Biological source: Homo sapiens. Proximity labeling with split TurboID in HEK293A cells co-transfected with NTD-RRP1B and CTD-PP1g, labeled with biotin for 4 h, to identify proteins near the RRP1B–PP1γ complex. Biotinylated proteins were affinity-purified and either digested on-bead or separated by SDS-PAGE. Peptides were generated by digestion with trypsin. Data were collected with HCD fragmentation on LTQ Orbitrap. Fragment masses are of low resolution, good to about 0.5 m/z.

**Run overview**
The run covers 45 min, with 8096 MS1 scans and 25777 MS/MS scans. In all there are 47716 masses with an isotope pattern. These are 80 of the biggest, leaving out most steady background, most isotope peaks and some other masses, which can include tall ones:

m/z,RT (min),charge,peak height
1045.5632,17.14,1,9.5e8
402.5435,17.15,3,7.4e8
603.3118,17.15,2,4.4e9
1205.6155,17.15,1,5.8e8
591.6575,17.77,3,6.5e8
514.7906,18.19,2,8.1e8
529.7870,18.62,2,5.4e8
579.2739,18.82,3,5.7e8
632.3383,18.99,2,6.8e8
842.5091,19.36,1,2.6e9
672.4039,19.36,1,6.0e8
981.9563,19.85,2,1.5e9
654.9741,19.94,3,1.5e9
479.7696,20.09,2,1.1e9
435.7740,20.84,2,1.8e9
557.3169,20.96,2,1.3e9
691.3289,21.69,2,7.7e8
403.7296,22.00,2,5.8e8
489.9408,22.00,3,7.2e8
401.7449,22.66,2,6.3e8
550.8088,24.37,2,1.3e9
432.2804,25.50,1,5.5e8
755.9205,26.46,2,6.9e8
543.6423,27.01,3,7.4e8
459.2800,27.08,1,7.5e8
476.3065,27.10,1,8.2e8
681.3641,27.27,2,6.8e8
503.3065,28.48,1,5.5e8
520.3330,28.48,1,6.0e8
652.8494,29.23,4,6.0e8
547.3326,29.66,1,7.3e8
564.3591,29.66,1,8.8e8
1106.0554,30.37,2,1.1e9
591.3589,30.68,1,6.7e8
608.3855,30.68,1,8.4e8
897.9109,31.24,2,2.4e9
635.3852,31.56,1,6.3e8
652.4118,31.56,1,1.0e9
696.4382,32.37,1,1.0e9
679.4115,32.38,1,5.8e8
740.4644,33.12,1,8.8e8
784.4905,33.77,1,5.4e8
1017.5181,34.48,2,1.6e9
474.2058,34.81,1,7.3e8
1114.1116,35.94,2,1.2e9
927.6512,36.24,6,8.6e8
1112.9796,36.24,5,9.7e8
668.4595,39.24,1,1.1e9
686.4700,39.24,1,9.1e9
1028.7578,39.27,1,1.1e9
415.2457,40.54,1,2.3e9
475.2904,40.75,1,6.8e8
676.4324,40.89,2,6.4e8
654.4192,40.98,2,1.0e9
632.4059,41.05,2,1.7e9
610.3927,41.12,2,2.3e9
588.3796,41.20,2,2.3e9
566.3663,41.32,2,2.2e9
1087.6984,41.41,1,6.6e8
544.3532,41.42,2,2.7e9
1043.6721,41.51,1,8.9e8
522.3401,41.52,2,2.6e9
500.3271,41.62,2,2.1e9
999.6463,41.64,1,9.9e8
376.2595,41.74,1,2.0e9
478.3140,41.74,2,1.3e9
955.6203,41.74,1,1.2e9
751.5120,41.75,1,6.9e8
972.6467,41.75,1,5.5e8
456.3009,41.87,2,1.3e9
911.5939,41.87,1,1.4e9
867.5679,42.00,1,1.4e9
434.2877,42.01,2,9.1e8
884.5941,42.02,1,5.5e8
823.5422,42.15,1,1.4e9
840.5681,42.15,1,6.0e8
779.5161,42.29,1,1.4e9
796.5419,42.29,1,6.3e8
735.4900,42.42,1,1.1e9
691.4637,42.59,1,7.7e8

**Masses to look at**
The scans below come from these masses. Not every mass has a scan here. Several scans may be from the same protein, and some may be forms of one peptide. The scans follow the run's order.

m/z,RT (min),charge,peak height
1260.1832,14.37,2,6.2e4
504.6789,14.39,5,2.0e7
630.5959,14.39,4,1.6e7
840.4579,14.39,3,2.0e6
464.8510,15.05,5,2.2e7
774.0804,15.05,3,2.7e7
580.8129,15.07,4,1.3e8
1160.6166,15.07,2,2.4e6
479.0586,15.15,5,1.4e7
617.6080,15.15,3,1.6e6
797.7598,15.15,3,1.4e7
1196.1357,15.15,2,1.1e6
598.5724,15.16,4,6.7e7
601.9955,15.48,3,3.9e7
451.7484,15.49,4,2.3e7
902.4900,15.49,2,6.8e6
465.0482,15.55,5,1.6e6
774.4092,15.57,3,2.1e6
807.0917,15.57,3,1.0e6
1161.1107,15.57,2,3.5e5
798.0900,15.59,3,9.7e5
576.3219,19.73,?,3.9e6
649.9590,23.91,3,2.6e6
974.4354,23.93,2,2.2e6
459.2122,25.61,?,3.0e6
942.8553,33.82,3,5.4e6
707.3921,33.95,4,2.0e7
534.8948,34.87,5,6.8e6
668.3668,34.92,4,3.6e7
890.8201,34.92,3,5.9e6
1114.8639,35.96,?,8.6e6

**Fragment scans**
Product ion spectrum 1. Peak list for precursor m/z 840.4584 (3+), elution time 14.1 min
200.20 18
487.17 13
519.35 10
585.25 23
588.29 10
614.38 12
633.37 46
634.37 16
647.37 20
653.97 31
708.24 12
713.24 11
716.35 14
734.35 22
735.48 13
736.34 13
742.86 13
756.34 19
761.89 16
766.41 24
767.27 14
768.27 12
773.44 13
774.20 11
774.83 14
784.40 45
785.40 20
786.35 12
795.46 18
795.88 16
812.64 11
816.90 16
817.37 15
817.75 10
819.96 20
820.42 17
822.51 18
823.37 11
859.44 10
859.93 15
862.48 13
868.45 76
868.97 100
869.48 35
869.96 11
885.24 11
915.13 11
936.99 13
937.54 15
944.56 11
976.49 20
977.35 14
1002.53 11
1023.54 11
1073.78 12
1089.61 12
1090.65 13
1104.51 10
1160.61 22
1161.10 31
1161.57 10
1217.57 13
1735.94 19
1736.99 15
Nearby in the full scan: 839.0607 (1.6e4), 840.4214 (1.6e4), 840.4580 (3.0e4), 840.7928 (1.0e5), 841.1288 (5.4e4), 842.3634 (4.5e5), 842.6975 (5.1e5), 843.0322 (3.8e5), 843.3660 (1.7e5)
Matched peaks: y6 at 633.37 | y7 at 734.35 | y8 at 862.48 | y9 at 976.49 | y10 at 1089.61 | y11 at 1217.57 | y14^2 at 742.86 | y16^2 at 819.96 | y17 at 1735.94 | y17^2 at 868.97 | y18^2 at 936.99 | y20^2 at 1023.54 | y21^2 at 1073.78 | y23^2 at 1161.10 | y24^3 at 816.90 | b2 at 200.20 | b7 at 647.37 | b8 at 784.40 | y5-NH3 at 519.35 | y17-H2O^2 at 859.44 | b8-H2O at 766.41 | y6 iso1 at 634.37 | y7 iso1 at 735.48 | b8-H2O iso1 at 767.27 | b8 iso1 at 785.40 | y9 iso1 at 977.35 | y17 iso1 at 1736.99
Likeliest peptide: AKSSTATHPPGPAVQLNKTPSSSKK
How sure: almost certain
Close rivals: n/a

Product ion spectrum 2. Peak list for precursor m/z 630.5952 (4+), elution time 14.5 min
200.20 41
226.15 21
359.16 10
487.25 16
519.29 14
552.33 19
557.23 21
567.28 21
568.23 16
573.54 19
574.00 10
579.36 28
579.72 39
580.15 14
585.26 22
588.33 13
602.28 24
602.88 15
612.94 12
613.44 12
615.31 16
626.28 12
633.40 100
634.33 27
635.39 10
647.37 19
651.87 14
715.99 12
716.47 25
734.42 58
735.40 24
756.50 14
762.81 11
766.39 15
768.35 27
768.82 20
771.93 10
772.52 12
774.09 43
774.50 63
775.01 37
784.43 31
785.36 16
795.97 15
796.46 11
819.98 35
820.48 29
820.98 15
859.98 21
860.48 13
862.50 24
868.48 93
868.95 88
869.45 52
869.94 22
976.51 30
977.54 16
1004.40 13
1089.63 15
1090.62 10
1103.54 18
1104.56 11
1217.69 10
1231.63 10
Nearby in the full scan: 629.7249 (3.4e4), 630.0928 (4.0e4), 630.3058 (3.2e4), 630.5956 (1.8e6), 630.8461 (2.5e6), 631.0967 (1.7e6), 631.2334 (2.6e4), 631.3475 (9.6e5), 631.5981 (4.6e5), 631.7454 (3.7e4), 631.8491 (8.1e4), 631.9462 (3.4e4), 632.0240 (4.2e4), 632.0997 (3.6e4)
Same neutral mass as scan 1, in a different charge state and at about the same time. The peaks in common include that scan's y6, y7, y8, y9, y10, y11, y16^2 and y17^2.
Matched peaks: y6 at 633.40 | y7 at 734.42 | y8 at 862.50 | y9 at 976.51 | y10 at 1089.63 | y11 at 1217.69 | y16^2 at 819.98 | y17^2 at 868.48 | y17^3 at 579.72 | y23^3 at 774.50 | b2 at 200.20 | b7 at 647.37 | b8 at 784.43 | b12^2 at 567.28 | b13^2 at 602.28 | b14^2 at 651.87 | b15^2 at 715.99 | b16^2 at 772.52 | y5-NH3 at 519.29 | b8-H2O at 766.39 | p-H2O^4 at 626.28 | y6 iso1 at 634.33 | y7 iso1 at 735.40 | b8 iso1 at 785.36 | y9 iso1 at 977.54 | y10 iso1 at 1090.62
Likeliest peptide: AKSSTATHPPGPAVQLNKTPSSSKK
How sure: almost certain
Close rivals: n/a

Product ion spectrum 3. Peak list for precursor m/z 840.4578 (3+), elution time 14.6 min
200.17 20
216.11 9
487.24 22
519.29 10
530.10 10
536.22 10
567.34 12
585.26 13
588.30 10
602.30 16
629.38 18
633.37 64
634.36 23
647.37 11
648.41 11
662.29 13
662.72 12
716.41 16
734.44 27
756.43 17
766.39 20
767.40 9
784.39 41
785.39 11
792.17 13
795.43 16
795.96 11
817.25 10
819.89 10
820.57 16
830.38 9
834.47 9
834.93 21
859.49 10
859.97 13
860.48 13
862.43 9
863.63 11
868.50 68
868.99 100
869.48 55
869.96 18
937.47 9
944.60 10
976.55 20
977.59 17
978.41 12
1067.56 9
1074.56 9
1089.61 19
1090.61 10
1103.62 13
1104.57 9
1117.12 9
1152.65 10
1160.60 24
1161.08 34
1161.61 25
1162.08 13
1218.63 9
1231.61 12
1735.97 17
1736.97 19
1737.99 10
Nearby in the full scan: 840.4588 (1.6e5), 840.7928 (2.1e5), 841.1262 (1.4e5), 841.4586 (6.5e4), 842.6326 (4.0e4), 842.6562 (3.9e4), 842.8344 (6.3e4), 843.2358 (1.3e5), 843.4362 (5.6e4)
The same neutral mass as scan 2, in a different charge state and at about the same time. The peaks in common include scan 2's b13^2, y6, y7, y8, y9, y10, y16^2 and y17^2.
Matched peaks: y5 at 536.22 | y6 at 633.37 | y7 at 734.44 | y8 at 862.43 | y9 at 976.55 | y10 at 1089.61 | y16^2 at 819.89 | y17 at 1735.97 | y17^2 at 868.50 | y18^2 at 937.47 | y22^2 at 1117.12 | y23^2 at 1161.08 | b2 at 200.17 | b7 at 647.37 | b8 at 784.39 | b13^2 at 602.30 | b20^3 at 662.29 | y5-NH3 at 519.29 | y17-H2O^2 at 859.49 | b7-H2O at 629.38 | b8-H2O at 766.39 | a8 at 756.43 | p-H2O^3 at 834.47 | y6 iso1 at 634.36 | b8 iso1 at 785.39 | y10 iso1 at 1090.61 | y17 iso1 at 1736.97
Likeliest peptide: AKSSTATHPPGPAVQLNKTPSSSKK
How sure: almost certain
Close rivals: n/a

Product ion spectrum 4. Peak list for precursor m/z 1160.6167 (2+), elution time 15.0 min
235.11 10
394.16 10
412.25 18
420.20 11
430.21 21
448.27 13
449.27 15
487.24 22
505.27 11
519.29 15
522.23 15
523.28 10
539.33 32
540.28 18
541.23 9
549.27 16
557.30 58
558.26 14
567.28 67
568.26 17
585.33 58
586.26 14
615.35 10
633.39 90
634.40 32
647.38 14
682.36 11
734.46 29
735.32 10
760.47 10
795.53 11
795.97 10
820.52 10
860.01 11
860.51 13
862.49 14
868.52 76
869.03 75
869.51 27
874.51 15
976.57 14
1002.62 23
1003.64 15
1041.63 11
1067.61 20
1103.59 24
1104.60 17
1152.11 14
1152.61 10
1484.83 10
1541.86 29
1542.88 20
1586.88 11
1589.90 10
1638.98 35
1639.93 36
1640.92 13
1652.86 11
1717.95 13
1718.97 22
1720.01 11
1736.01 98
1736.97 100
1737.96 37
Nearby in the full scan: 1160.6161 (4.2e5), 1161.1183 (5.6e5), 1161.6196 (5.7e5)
Against scan 3, this peptide measures about 199.13 Da lighter. The peaks in common include scan 3's y6, y7, y8, y9, y17 and y17^2. Moved by the same mass: that scan's b7 to 448.27 (b5 here), b8 to 585.33 (b6 here).
Matched peaks: y4 at 449.27 | y6 at 633.39 | y7 at 734.46 | y8 at 862.49 | y9 at 976.57 | y14 at 1484.83 | y15 at 1541.86 | y16 at 1638.98 | y17 at 1736.01 | y17^2 at 868.52 | b5 at 448.27 | b6 at 585.33 | b7 at 682.36 | b12 at 1103.59 | b16 at 1586.88 | y5-NH3 at 519.29 | y6-H2O at 615.35 | y17-H2O at 1717.95 | y17-NH3 at 1718.97 | b5-H2O at 430.21 | b6-H2O at 567.28 | a5 at 420.20 | a6 at 557.30 | b6-H2O iso1 at 568.26 | b6 iso1 at 586.26 | y6 iso1 at 634.40 | y7 iso1 at 735.32 | b12 iso1 at 1104.60 | y15 iso1 at 1542.88 | y16 iso1 at 1639.93 | y17-NH3 iso1 at 1720.01 | y17 iso1 at 1736.97
Likeliest peptide: SSTATHPPGPAVQLNKTPSSSKK
How sure: almost certain
Close rivals: n/a

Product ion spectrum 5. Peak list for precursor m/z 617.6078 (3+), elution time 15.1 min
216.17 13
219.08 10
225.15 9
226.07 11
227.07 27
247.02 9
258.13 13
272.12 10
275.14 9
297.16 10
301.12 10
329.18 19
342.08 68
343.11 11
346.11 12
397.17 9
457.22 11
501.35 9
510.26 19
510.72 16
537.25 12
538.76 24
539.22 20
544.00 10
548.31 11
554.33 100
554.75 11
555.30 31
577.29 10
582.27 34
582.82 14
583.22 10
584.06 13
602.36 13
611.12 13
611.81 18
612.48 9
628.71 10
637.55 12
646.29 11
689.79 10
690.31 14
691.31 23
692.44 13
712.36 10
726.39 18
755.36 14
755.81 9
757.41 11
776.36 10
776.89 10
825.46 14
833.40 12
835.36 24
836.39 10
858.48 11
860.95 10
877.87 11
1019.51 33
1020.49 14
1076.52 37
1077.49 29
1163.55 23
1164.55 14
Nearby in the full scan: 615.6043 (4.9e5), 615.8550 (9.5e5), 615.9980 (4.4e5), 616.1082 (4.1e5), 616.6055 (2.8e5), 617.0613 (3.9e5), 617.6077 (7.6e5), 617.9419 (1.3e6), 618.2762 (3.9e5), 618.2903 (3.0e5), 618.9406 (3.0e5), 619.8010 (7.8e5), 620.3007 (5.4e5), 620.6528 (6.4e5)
Matched peaks: y2 at 272.12 | y3 at 329.18 | y4 at 457.22 | y5 at 554.33 | y6 at 691.31 | y8 at 835.36 | y10 at 1019.51 | y10^2 at 510.26 | y11 at 1076.52 | y11^2 at 538.76 | y12 at 1163.55 | y12^2 at 582.27 | y13^2 at 646.29 | y14^2 at 690.31 | y15^2 at 755.36 | y17^2 at 877.87 | b2 at 227.07 | b3 at 342.08 | b11^2 or y5-NH3 at 537.25 | p-H2O^3 at 611.81 | y6 iso1 at 692.44 | y8 iso1 at 836.39 | y10 iso1 at 1020.49 | y11 iso1 at 1077.49 | y12 iso1 at 1164.55
Likeliest peptide: PEDMSQSGPSGSHPQGPR
How sure: almost certain
Close rivals: n/a

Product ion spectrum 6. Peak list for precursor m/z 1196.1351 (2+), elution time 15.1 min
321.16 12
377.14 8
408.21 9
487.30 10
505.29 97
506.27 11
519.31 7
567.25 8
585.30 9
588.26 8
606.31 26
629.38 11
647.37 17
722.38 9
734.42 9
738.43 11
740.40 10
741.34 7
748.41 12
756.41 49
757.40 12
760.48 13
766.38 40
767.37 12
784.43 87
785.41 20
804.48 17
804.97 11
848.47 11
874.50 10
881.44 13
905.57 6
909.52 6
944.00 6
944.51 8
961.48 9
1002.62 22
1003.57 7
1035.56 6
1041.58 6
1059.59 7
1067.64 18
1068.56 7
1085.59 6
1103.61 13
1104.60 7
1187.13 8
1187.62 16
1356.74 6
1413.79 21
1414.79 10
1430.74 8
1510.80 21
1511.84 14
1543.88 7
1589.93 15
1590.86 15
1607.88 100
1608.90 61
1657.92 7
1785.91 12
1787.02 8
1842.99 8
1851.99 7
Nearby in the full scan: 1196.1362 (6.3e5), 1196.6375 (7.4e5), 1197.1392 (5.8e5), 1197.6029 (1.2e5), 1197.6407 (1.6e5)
Relative to scan 3, the neutral mass is about 128.10 Da lighter. Shared peaks include that scan's b7 and b8. Moved by the same mass: that scan's y5 to 408.21 (y4 here), y6 to 505.29 (y5 here), y7 to 606.31 (y6 here), y8 to 734.42 (y7 here), y9 to 848.47 (y8 here).
Matched peaks: y3 at 321.16 | y4 at 408.21 | y5 at 505.29 | y6 at 606.31 | y7 at 734.42 | y8 at 848.47 | y13 at 1356.74 | y14 at 1413.79 | y15 at 1510.80 | y16 at 1607.88 | y16^2 at 804.48 | b7 at 647.37 | b8 at 784.43 | b9 at 881.44 | b11 at 1035.56 | b15 at 1430.74 | b16 at 1543.88 | b17 at 1657.92 | b18 at 1785.91 | b19^2 at 944.00 | y5-H2O at 487.30 | y6-H2O at 588.26 | y9-NH3 at 944.51 | y16-H2O at 1589.93 | b7-H2O at 629.38 | b8-H2O at 766.38 | a8 or y15^2 at 756.41 | y9 or b10-NH3 at 961.48 | p-H2O^2 at 1187.13 | y5 iso1 at 506.27 | b8 iso1 at 785.41 | y14 iso1 at 1414.79 | y15 iso1 at 1511.84 | y16 iso1 at 1608.90 | b18 iso1 at 1787.02
Likeliest peptide: AKSSTATHPPGPAVQLNKTPSSSK
How sure: almost certain
Close rivals: n/a

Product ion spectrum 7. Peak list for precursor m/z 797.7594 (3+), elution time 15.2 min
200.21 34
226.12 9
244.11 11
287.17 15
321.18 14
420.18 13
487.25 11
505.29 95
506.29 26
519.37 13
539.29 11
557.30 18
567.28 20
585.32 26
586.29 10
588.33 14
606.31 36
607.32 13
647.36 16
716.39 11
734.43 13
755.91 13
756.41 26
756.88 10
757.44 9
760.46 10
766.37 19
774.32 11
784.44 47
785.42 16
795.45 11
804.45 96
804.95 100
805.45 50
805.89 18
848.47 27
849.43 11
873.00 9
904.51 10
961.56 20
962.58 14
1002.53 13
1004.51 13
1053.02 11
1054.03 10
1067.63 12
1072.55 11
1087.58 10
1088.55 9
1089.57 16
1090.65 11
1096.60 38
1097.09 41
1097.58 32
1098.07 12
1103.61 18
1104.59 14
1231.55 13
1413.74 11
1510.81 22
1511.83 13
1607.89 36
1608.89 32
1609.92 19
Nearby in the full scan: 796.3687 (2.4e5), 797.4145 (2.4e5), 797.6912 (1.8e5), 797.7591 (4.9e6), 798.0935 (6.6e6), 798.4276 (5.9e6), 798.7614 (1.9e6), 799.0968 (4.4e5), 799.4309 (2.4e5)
The same neutral mass as scan 6, at another charge and at about the same time. The peaks in common include that scan's y3, y5, y6, y7, y8, y15, y16 and y16^2.
Matched peaks: y3 at 321.18 | y5 at 505.29 | y6 at 606.31 | y7 at 734.43 | y8 at 848.47 | y9 at 961.56 | y10 at 1089.57 | y15 at 1510.81 | y15^2 at 755.91 | y16 at 1607.89 | y16^2 at 804.45 | y17^2 at 873.00 | y21^2 at 1053.02 | y22^2 at 1096.60 | y23^3 at 774.32 | b2 at 200.21 | b3 at 287.17 | b7 at 647.36 | b8 at 784.44 | b12^2 at 567.28 | y5-H2O at 487.25 | y6-H2O at 588.33 | y10-NH3 at 1072.55 | y16-H2O^2 at 795.45 | y22-H2O^2 at 1087.58 | b8-H2O at 766.37 | y14 or b15-NH3 at 1413.74 | y5 iso1 at 506.29 | y6 iso1 at 607.32 | b8 iso1 at 785.42 | y8 iso1 at 849.43 | y9 iso1 at 962.58 | y10 iso1 at 1090.65 | y15 iso1 at 1511.83 | y16 iso1 at 1608.89
Likeliest peptide: AKSSTATHPPGPAVQLNKTPSSSK
How sure: almost certain
Close rivals: n/a

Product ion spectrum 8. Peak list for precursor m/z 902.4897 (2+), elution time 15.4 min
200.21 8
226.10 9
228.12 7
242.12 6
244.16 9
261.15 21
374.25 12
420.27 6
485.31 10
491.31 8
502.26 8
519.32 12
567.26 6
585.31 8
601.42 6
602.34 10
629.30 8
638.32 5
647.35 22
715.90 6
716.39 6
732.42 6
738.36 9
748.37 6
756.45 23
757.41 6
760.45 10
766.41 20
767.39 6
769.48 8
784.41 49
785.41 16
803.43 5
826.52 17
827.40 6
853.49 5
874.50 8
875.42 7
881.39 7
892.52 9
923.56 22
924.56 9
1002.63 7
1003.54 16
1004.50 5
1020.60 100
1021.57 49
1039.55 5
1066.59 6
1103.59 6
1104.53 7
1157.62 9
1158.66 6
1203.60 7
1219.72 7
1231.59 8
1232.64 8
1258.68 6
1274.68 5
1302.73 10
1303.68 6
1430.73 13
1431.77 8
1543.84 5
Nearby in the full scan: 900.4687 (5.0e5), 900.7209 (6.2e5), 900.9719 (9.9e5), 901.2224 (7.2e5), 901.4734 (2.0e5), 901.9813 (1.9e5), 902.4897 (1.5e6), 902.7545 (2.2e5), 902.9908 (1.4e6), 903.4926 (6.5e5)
Relative to scan 6, the neutral mass is about 587.29 Da lighter. The peaks in common include that scan's b7, b8, b9 and b16. Moved by the same mass: scan 6's y8 to 261.15 (y2 here), y13 to 769.48 (y7 here), y14 to 826.52 (y8 here), y15 to 923.56 (y9 here), y16 to 1020.60 (y10 here).
Matched peaks: y2 at 261.15 | y4 at 502.26 | y5 at 601.42 | y7 at 769.48 | y8 at 826.52 | y9 at 923.56 | y10 at 1020.60 | y11 at 1157.62 | y12 at 1258.68 | b2 at 200.21 | b7 at 647.35 | b8 at 784.41 | b9 at 881.39 | b13 at 1203.60 | b13^2 at 602.34 | b14 at 1302.73 | b16 at 1543.84 | y2-NH3 at 244.16 | y4-NH3 at 485.31 | y10-H2O at 1002.63 | y10-NH3 at 1003.54 | b7-H2O at 629.30 | b8-H2O at 766.41 | a8 at 756.45 | a9 at 853.49 | a12 at 1104.53 | a14 at 1274.68 | y3 or b4 at 374.25 | b15 or y14 at 1430.73 | b8 iso1 at 785.41 | y8 iso1 at 827.40 | y9 iso1 at 924.56 | y10-NH3 iso1 at 1004.50 | y10 iso1 at 1021.57 | y11 iso1 at 1158.66 | b14 iso1 at 1303.68
Likeliest peptide: AKSSTATHPPGPAVQLNK
How sure: almost certain
Close rivals: n/a

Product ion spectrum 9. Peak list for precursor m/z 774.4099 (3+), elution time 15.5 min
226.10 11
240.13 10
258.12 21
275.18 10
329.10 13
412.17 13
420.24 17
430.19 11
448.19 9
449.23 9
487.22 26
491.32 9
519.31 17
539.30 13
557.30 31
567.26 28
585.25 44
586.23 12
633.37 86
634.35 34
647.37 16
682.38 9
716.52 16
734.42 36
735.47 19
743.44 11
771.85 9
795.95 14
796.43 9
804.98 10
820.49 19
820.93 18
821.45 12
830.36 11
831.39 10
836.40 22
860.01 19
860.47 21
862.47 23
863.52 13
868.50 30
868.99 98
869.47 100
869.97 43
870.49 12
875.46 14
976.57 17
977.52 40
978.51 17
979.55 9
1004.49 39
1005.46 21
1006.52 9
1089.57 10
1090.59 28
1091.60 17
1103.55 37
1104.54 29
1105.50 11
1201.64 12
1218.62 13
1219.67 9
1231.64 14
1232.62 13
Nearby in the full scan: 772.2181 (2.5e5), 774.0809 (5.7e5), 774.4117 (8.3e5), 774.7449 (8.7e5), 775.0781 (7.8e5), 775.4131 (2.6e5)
Against scan 4, the neutral mass is about 0.99 Da heavier. Recurring here: that scan's b5, b6, b7, b12, y4, y6, y7 and y8.
Matched peaks: y2 at 275.18 | y4 at 449.23 | y6 at 633.37 | y7 at 734.42 | y8 at 862.47 | y9 at 977.52 | y10 at 1090.59 | y11 at 1218.62 | y14^2 at 743.44 | y15^2 at 771.85 | y16^2 at 820.49 | y17^2 at 869.47 | b5 at 448.19 | b6 at 585.25 | b7 at 682.38 | b9 at 836.40 | b11 at 1004.49 | b12 at 1103.55 | b13 at 1231.64 | y5-NH3 at 519.31 | y11-NH3 at 1201.64 | b4-H2O at 329.10 | b5-H2O at 430.19 | b6-H2O at 567.26 | a5 at 420.24 | a6 at 557.30 | b3-H2O or y2-NH3 at 258.12 | b6 iso1 at 586.23 | y6 iso1 at 634.35 | y7 iso1 at 735.47 | y8 iso1 at 863.52 | y9 iso1 at 978.51 | b11 iso1 at 1005.46 | y10 iso1 at 1091.60 | b12 iso1 at 1104.54 | y11 iso1 at 1219.67 | b13 iso1 at 1232.62
Likeliest peptide: SSTATHPPGPAVQLN[Deamidated]KTPSSSKK
How sure: highly likely
Close rivals: SSTATHPPGPAVQ[Deamidated]LNKTPSSSKK - less likely
Too few site-determining ions to place the modification firmly.

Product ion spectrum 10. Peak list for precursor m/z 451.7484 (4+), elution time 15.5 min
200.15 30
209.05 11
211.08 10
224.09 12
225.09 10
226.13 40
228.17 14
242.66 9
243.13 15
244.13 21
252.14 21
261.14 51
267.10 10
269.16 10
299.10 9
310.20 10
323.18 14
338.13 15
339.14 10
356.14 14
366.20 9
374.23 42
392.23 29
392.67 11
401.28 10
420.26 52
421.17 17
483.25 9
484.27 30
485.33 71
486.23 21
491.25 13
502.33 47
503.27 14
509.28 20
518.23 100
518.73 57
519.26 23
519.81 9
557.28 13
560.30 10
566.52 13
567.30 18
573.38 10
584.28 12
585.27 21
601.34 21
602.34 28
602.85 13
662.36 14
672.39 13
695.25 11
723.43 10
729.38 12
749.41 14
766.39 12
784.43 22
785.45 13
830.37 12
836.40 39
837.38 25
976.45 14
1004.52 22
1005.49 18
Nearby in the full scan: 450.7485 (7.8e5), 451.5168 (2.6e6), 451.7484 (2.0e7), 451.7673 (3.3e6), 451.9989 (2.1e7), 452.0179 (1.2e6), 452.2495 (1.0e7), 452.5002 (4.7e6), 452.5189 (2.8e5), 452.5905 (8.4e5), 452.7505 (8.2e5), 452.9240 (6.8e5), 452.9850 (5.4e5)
The same neutral mass as scan 8, in a different charge state and at about the same time. The peaks in common include that scan's b2, b8, b13^2, y2, y4 and y5.
Matched peaks: y2 at 261.14 | y4 at 502.33 | y5 at 601.34 | y6 at 672.39 | y12^3 at 420.26 | b2 at 200.15 | b8 at 784.43 | b8^2 at 392.67 | b11^2 at 518.23 | b13^2 at 602.34 | y2-H2O at 243.13 | y2-NH3 at 244.13 | y4-H2O at 484.27 | y4-NH3 at 485.33 | b3-H2O at 269.16 | b8-H2O at 766.39 | y3 or b4 at 374.23 | y4-NH3 iso1 at 486.23 | y4 iso1 at 503.27 | b8 iso1 at 785.45
Likeliest peptide: AKSSTATHPPGPAVQLNK
How sure: almost certain
Close rivals: n/a

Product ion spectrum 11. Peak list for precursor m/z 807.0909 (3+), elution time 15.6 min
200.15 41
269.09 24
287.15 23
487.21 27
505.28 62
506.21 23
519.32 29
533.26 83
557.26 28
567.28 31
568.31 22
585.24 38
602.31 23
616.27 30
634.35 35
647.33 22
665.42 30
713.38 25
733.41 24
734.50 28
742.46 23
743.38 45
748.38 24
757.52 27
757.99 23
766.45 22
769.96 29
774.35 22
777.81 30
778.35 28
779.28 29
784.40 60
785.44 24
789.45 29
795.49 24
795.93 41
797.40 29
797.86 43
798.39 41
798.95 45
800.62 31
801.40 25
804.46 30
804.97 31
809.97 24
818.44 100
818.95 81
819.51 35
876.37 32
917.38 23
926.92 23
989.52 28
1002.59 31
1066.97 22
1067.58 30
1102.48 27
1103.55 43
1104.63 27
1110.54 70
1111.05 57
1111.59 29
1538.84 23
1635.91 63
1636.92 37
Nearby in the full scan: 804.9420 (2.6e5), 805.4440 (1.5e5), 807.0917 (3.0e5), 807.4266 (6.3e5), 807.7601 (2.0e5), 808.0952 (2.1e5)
Matched peaks: y5 at 505.28 | y6 at 634.35 | y8 at 876.37 | y9 at 989.52 | y15 at 1538.84 | y15^2 at 769.96 | y16 at 1635.91 | y16^2 at 818.44 | y21^2 at 1066.97 | y22^2 at 1110.54 | b2 at 200.15 | b3 at 287.15 | b7 at 647.33 | b8 at 784.40 | b12^2 at 567.28 | b13^2 at 602.31 | y5-H2O at 487.21 | b3-H2O at 269.09 | b8-H2O at 766.45 | y5 iso1 at 506.21 | b8 iso1 at 785.44 | y16 iso1 at 1636.92
Likeliest peptide: AKSSTATHPPGPAVQLNKT[Formyl]PSSSK
How sure: less likely
Close rivals: AKSSTATHPPGPAVQLNKTPS[Formyl]SSK - less likely; AKSSTATHPPGPAVQLNKTPSS[Formyl]SK - less likely; AKSSTATHPPGPAVQLNKTPSSS[Formyl]K - less likely
Too few site-determining ions to place the modification firmly.

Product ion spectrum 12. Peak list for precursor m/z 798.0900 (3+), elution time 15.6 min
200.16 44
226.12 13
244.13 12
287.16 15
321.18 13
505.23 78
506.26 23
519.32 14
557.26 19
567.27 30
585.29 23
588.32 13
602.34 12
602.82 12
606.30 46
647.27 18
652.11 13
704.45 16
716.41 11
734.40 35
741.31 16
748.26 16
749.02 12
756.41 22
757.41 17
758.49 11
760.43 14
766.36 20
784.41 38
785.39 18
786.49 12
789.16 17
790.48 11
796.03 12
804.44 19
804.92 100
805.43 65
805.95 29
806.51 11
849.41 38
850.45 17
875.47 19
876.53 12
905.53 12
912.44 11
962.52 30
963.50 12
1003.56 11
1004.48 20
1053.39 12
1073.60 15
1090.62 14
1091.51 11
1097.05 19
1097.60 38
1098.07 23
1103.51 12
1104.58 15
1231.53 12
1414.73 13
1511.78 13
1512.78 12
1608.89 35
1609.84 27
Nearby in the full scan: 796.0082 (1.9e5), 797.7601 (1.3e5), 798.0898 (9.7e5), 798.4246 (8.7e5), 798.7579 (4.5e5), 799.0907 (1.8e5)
Relative to scan 7, the neutral mass is about 0.99 Da heavier. The peaks in common include that scan's b8, b12^2, y3, y5, y6, y7, y16^2 and y22^2.
Matched peaks: y3 at 321.18 | y5 at 505.23 | y6 at 606.30 | y7 at 734.40 | y8 at 849.41 | y9 at 962.52 | y10 at 1090.62 | y14 at 1414.73 | y15 at 1511.78 | y16 at 1608.89 | y16^2 at 804.92 | y22^2 at 1097.05 | b2 at 200.16 | b3 at 287.16 | b7 at 647.27 | b8 at 784.41 | b12^2 at 567.27 | b13^2 at 602.34 | b14^2 at 652.11 | y6-H2O at 588.32 | y10-NH3 at 1073.60 | y16-H2O^2 at 796.03 | b8-H2O at 766.36 | y15^2 or a8 at 756.41 | y5 iso1 at 506.26 | b8 iso1 at 785.39 | y8 iso1 at 850.45 | y9 iso1 at 963.50 | y10 iso1 at 1091.51 | y15 iso1 at 1512.78 | y16 iso1 at 1609.84
Likeliest peptide: AKSSTATHPPGPAVQLN[Deamidated]KTPSSSK
How sure: almost certain
Close rivals: n/a

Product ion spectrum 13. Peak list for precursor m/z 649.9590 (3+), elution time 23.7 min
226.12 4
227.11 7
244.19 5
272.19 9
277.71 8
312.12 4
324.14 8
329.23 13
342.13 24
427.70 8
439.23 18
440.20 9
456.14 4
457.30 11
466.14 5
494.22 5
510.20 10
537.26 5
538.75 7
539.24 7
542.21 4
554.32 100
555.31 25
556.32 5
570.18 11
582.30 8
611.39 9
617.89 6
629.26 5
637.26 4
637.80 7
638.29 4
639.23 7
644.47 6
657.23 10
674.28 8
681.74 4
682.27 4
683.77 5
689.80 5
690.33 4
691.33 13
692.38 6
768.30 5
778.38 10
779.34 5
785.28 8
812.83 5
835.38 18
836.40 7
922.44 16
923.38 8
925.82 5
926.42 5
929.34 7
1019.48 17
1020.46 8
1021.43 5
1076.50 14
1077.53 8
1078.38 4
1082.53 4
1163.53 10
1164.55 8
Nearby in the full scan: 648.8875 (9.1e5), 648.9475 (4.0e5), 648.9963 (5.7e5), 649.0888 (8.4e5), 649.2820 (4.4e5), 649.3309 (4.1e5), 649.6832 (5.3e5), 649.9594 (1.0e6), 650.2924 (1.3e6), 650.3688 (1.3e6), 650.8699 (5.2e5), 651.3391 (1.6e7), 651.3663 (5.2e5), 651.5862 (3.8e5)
Relative to scan 5, the neutral mass is about 97.05 Da heavier. Recurring here: that scan's y6, y8, y10, y10^2, y11, y11^2, y12 and y12^2. Shifted by that mass: scan 5's b2 to 324.14 (b3 here).
Matched peaks: y2 at 272.19 | y3 at 329.23 | y4 at 457.30 | y5 at 554.32 | y5^2 at 277.71 | y6 at 691.33 | y7 at 778.38 | y8 at 835.38 | y9 at 922.44 | y10 at 1019.48 | y10^2 at 510.20 | y11 at 1076.50 | y11^2 at 538.75 | y12 at 1163.53 | y12^2 at 582.30 | y14^2 at 689.80 | y16^2 at 812.83 | y18^2 at 925.82 | b3 at 324.14 | b5 at 570.18 | b6 at 657.23 | b7 at 785.28 | b9 at 929.34 | y3-NH3 at 312.12 | y5-NH3 at 537.26 | y6-NH3 at 674.28 | b6-H2O at 639.23 | b7-NH3 at 768.30 | b9-H2O^2 at 456.14 | b4 or y4-H2O at 439.23 | y5 iso1 at 555.31 | y6 iso1 at 692.38 | y7 iso1 at 779.34 | y8 iso1 at 836.40 | y9 iso1 at 923.38 | y10 iso1 at 1020.46 | y11 iso1 at 1077.53 | y12 iso1 at 1164.55
Likeliest peptide: PPEDMSQSGPSGSHPQGPR
How sure: almost certain
Close rivals: n/a

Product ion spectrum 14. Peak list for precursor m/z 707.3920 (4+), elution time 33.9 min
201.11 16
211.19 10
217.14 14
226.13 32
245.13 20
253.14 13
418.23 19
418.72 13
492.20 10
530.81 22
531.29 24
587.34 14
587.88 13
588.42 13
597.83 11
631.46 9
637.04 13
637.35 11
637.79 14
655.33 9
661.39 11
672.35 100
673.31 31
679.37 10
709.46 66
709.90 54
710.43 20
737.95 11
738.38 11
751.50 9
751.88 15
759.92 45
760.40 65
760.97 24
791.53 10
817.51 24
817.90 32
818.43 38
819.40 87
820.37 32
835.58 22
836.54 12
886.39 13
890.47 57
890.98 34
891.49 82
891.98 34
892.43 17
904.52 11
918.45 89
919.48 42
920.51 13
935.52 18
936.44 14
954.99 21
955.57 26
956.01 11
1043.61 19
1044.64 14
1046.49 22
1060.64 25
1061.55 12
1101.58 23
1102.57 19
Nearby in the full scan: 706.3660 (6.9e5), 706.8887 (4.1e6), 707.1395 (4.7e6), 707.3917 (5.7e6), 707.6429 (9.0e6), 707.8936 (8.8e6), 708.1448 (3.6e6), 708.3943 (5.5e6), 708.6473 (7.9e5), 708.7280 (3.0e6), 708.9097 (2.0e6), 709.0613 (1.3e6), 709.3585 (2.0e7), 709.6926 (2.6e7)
Matched peaks: y5 at 738.38 | y6 at 835.58 | y6^2 at 418.23 | y8 at 1060.64 | y8^2 at 530.81 | y9^2 at 587.34 | y11^2 at 709.46 | y12^2 at 760.40 | y13^2 at 817.90 | y14^2 at 891.49 | y15^2 at 954.99 | y15^3 at 637.35 | b6 at 672.35 | b7 at 819.40 | b8 at 918.45 | b9 at 1046.49 | b19^2 at 1101.58 | y8-NH3 at 1043.61 | b2-NH3 at 253.14 | b6-NH3 or b11^2 at 655.33 | b14-H2O^2 or y6-NH3 at 818.43 | b6 iso1 at 673.31 | b7 iso1 at 820.37 | y6 iso1 at 836.54 | b8 iso1 at 919.48 | y8-NH3 iso1 at 1044.64 | y8 iso1 at 1061.55
Likeliest peptide: LRAESDFVKFDTPFLPKPLFFRR
How sure: almost certain
Close rivals: n/a

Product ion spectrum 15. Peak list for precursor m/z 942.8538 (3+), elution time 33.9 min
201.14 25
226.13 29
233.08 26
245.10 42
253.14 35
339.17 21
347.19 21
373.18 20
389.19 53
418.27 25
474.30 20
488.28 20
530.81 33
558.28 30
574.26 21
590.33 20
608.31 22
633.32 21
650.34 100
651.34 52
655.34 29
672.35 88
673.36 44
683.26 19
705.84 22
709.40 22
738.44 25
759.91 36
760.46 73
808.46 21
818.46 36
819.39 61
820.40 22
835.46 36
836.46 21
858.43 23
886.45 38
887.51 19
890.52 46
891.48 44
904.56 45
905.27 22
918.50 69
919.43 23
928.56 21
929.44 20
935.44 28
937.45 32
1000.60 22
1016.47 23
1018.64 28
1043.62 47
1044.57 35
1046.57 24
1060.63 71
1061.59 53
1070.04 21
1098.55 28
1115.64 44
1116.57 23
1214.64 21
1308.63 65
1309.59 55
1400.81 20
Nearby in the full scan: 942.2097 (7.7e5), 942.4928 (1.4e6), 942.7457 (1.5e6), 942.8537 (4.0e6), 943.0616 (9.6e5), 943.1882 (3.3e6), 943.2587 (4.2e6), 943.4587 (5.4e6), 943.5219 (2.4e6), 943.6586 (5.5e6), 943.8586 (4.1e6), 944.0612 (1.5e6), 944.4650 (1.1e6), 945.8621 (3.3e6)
The same neutral mass as scan 14, in a different charge state and at about the same time. Recurring here: that scan's b9, y5, y6, y6^2, y8, y8^2, y11^2 and y12^2.
Matched peaks: y5 at 738.44 | y6 at 835.46 | y6^2 at 418.27 | y8 at 1060.63 | y8^2 at 530.81 | y11^2 at 709.40 | y12^2 at 759.91 | y22^3 at 905.27 | b6 at 672.35 | b7 at 819.39 | b8 at 918.50 | b9 at 1046.57 | b11 at 1308.63 | b12^2 at 705.84 | y4-NH3 at 608.31 | y8-NH3 at 1043.62 | y11-NH3 at 1400.81 | y13-H2O^2 at 808.46 | b2-NH3 at 253.14 | b14-H2O^2 or y6-NH3 at 818.46 | b6 iso1 at 673.36 | b7 iso1 at 820.40 | y6 iso1 at 836.46 | b8 iso1 at 919.43 | y8-NH3 iso1 at 1044.57 | y8 iso1 at 1061.59 | b11 iso1 at 1309.59
Likeliest peptide: LRAESDFVKFDTPFLPKPLFFRR
How sure: highly likely
Close rivals: n/a

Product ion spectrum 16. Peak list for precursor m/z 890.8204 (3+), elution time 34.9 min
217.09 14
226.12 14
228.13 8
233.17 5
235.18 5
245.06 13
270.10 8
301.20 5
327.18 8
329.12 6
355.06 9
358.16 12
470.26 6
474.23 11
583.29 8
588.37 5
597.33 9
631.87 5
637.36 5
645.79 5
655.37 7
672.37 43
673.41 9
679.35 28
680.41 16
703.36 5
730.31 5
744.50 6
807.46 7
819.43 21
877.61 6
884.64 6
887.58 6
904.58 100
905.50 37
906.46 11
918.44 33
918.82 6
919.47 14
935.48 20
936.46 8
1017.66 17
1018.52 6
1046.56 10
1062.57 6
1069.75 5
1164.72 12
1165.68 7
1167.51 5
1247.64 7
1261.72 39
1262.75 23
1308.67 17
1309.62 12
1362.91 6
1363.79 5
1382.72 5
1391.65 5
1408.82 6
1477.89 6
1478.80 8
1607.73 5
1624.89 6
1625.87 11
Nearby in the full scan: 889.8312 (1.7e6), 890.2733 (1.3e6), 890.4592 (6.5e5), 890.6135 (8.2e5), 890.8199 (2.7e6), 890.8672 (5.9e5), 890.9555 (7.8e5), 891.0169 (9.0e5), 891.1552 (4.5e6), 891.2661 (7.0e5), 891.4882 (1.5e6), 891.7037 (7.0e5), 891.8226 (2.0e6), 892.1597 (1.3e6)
Relative to scan 14, the neutral mass is about 156.10 Da lighter. Shared peaks include that scan's b6, b7, b8 and b9. Moved by the same mass: scan 14's y6 to 679.35 (y5 here), y8 to 904.58 (y7 here).
Matched peaks: y3^2 at 235.18 | y5 at 679.35 | y6 at 807.46 | y7 at 904.58 | y8 at 1017.66 | y9 at 1164.72 | y10 at 1261.72 | y11 at 1362.91 | y12 at 1477.89 | y13 at 1624.89 | b4 at 470.26 | b6 at 672.37 | b7 at 819.43 | b8 at 918.44 | b9 at 1046.56 | b10^2 at 597.33 | b11 at 1308.67 | y7-NH3 at 887.58 | b12-H2O at 1391.65 | a13 at 1478.80 | a14 at 1625.87 | b6 iso1 at 673.41 | y5 iso1 at 680.41 | y7 iso1 at 905.50 | y8 iso1 at 1018.52 | y10 iso1 at 1262.75 | b11 iso1 at 1309.62 | y11 iso1 at 1363.79
Likeliest peptide: LRAESDFVKFDTPFLPKPLFFR
How sure: almost certain
Close rivals: n/a

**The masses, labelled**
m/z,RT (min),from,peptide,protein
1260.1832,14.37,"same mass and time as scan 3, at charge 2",AKSSTATHPPGPAVQLNKTPSSSKK,RRP1B
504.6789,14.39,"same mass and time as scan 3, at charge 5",AKSSTATHPPGPAVQLNKTPSSSKK,RRP1B
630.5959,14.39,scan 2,AKSSTATHPPGPAVQLNKTPSSSKK,RRP1B
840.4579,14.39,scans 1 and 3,AKSSTATHPPGPAVQLNKTPSSSKK,RRP1B
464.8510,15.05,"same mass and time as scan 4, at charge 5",SSTATHPPGPAVQLNKTPSSSKK,RRP1B
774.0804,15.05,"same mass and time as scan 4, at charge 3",SSTATHPPGPAVQLNKTPSSSKK,RRP1B
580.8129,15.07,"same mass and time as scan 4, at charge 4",SSTATHPPGPAVQLNKTPSSSKK,RRP1B
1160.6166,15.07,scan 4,SSTATHPPGPAVQLNKTPSSSKK,RRP1B
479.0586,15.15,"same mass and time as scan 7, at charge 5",AKSSTATHPPGPAVQLNKTPSSSK,RRP1B
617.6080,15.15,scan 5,PEDMSQSGPSGSHPQGPR,RRP1B
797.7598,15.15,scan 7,AKSSTATHPPGPAVQLNKTPSSSK,RRP1B
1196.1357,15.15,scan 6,AKSSTATHPPGPAVQLNKTPSSSK,RRP1B
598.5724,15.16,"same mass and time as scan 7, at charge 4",AKSSTATHPPGPAVQLNKTPSSSK,RRP1B
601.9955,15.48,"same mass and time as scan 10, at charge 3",AKSSTATHPPGPAVQLNK,RRP1B
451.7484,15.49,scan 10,AKSSTATHPPGPAVQLNK,RRP1B
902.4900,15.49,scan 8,AKSSTATHPPGPAVQLNK,RRP1B
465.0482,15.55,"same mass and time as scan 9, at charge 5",SSTATHPPGPAVQLN[Deamidated]KTPSSSKK (site uncertain),RRP1B
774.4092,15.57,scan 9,SSTATHPPGPAVQLN[Deamidated]KTPSSSKK (site uncertain),RRP1B
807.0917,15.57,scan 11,AKSSTATHPPGPAVQLNKT[Formyl]PSSSK (only a guess),"RRP1B, if the peptide is right"
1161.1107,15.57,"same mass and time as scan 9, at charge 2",SSTATHPPGPAVQLN[Deamidated]KTPSSSKK (site uncertain),RRP1B
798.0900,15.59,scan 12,AKSSTATHPPGPAVQLN[Deamidated]KTPSSSK,RRP1B
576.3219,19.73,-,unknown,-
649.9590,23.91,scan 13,PPEDMSQSGPSGSHPQGPR,RRP1B
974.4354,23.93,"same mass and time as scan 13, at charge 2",PPEDMSQSGPSGSHPQGPR,RRP1B
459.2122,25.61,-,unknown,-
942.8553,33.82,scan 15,LRAESDFVKFDTPFLPKPLFFRR,RRP1B
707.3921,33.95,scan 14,LRAESDFVKFDTPFLPKPLFFRR,RRP1B
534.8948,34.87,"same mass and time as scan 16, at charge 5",LRAESDFVKFDTPFLPKPLFFR,RRP1B
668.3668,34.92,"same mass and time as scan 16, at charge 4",LRAESDFVKFDTPFLPKPLFFR,RRP1B
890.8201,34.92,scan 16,LRAESDFVKFDTPFLPKPLFFR,RRP1B
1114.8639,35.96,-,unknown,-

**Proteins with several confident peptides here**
- Scans 1, 2, 3, 4, 5, 6, 7, 8, 9, 10, 12, 13, 14, 15 and 16: 8 peptides of Ribosomal RNA processing protein 1 homolog B (RRP1B, Q14684). These scans cover residues 493-511 and 636-683 of its 758 residues. Scan 11 may belong here too.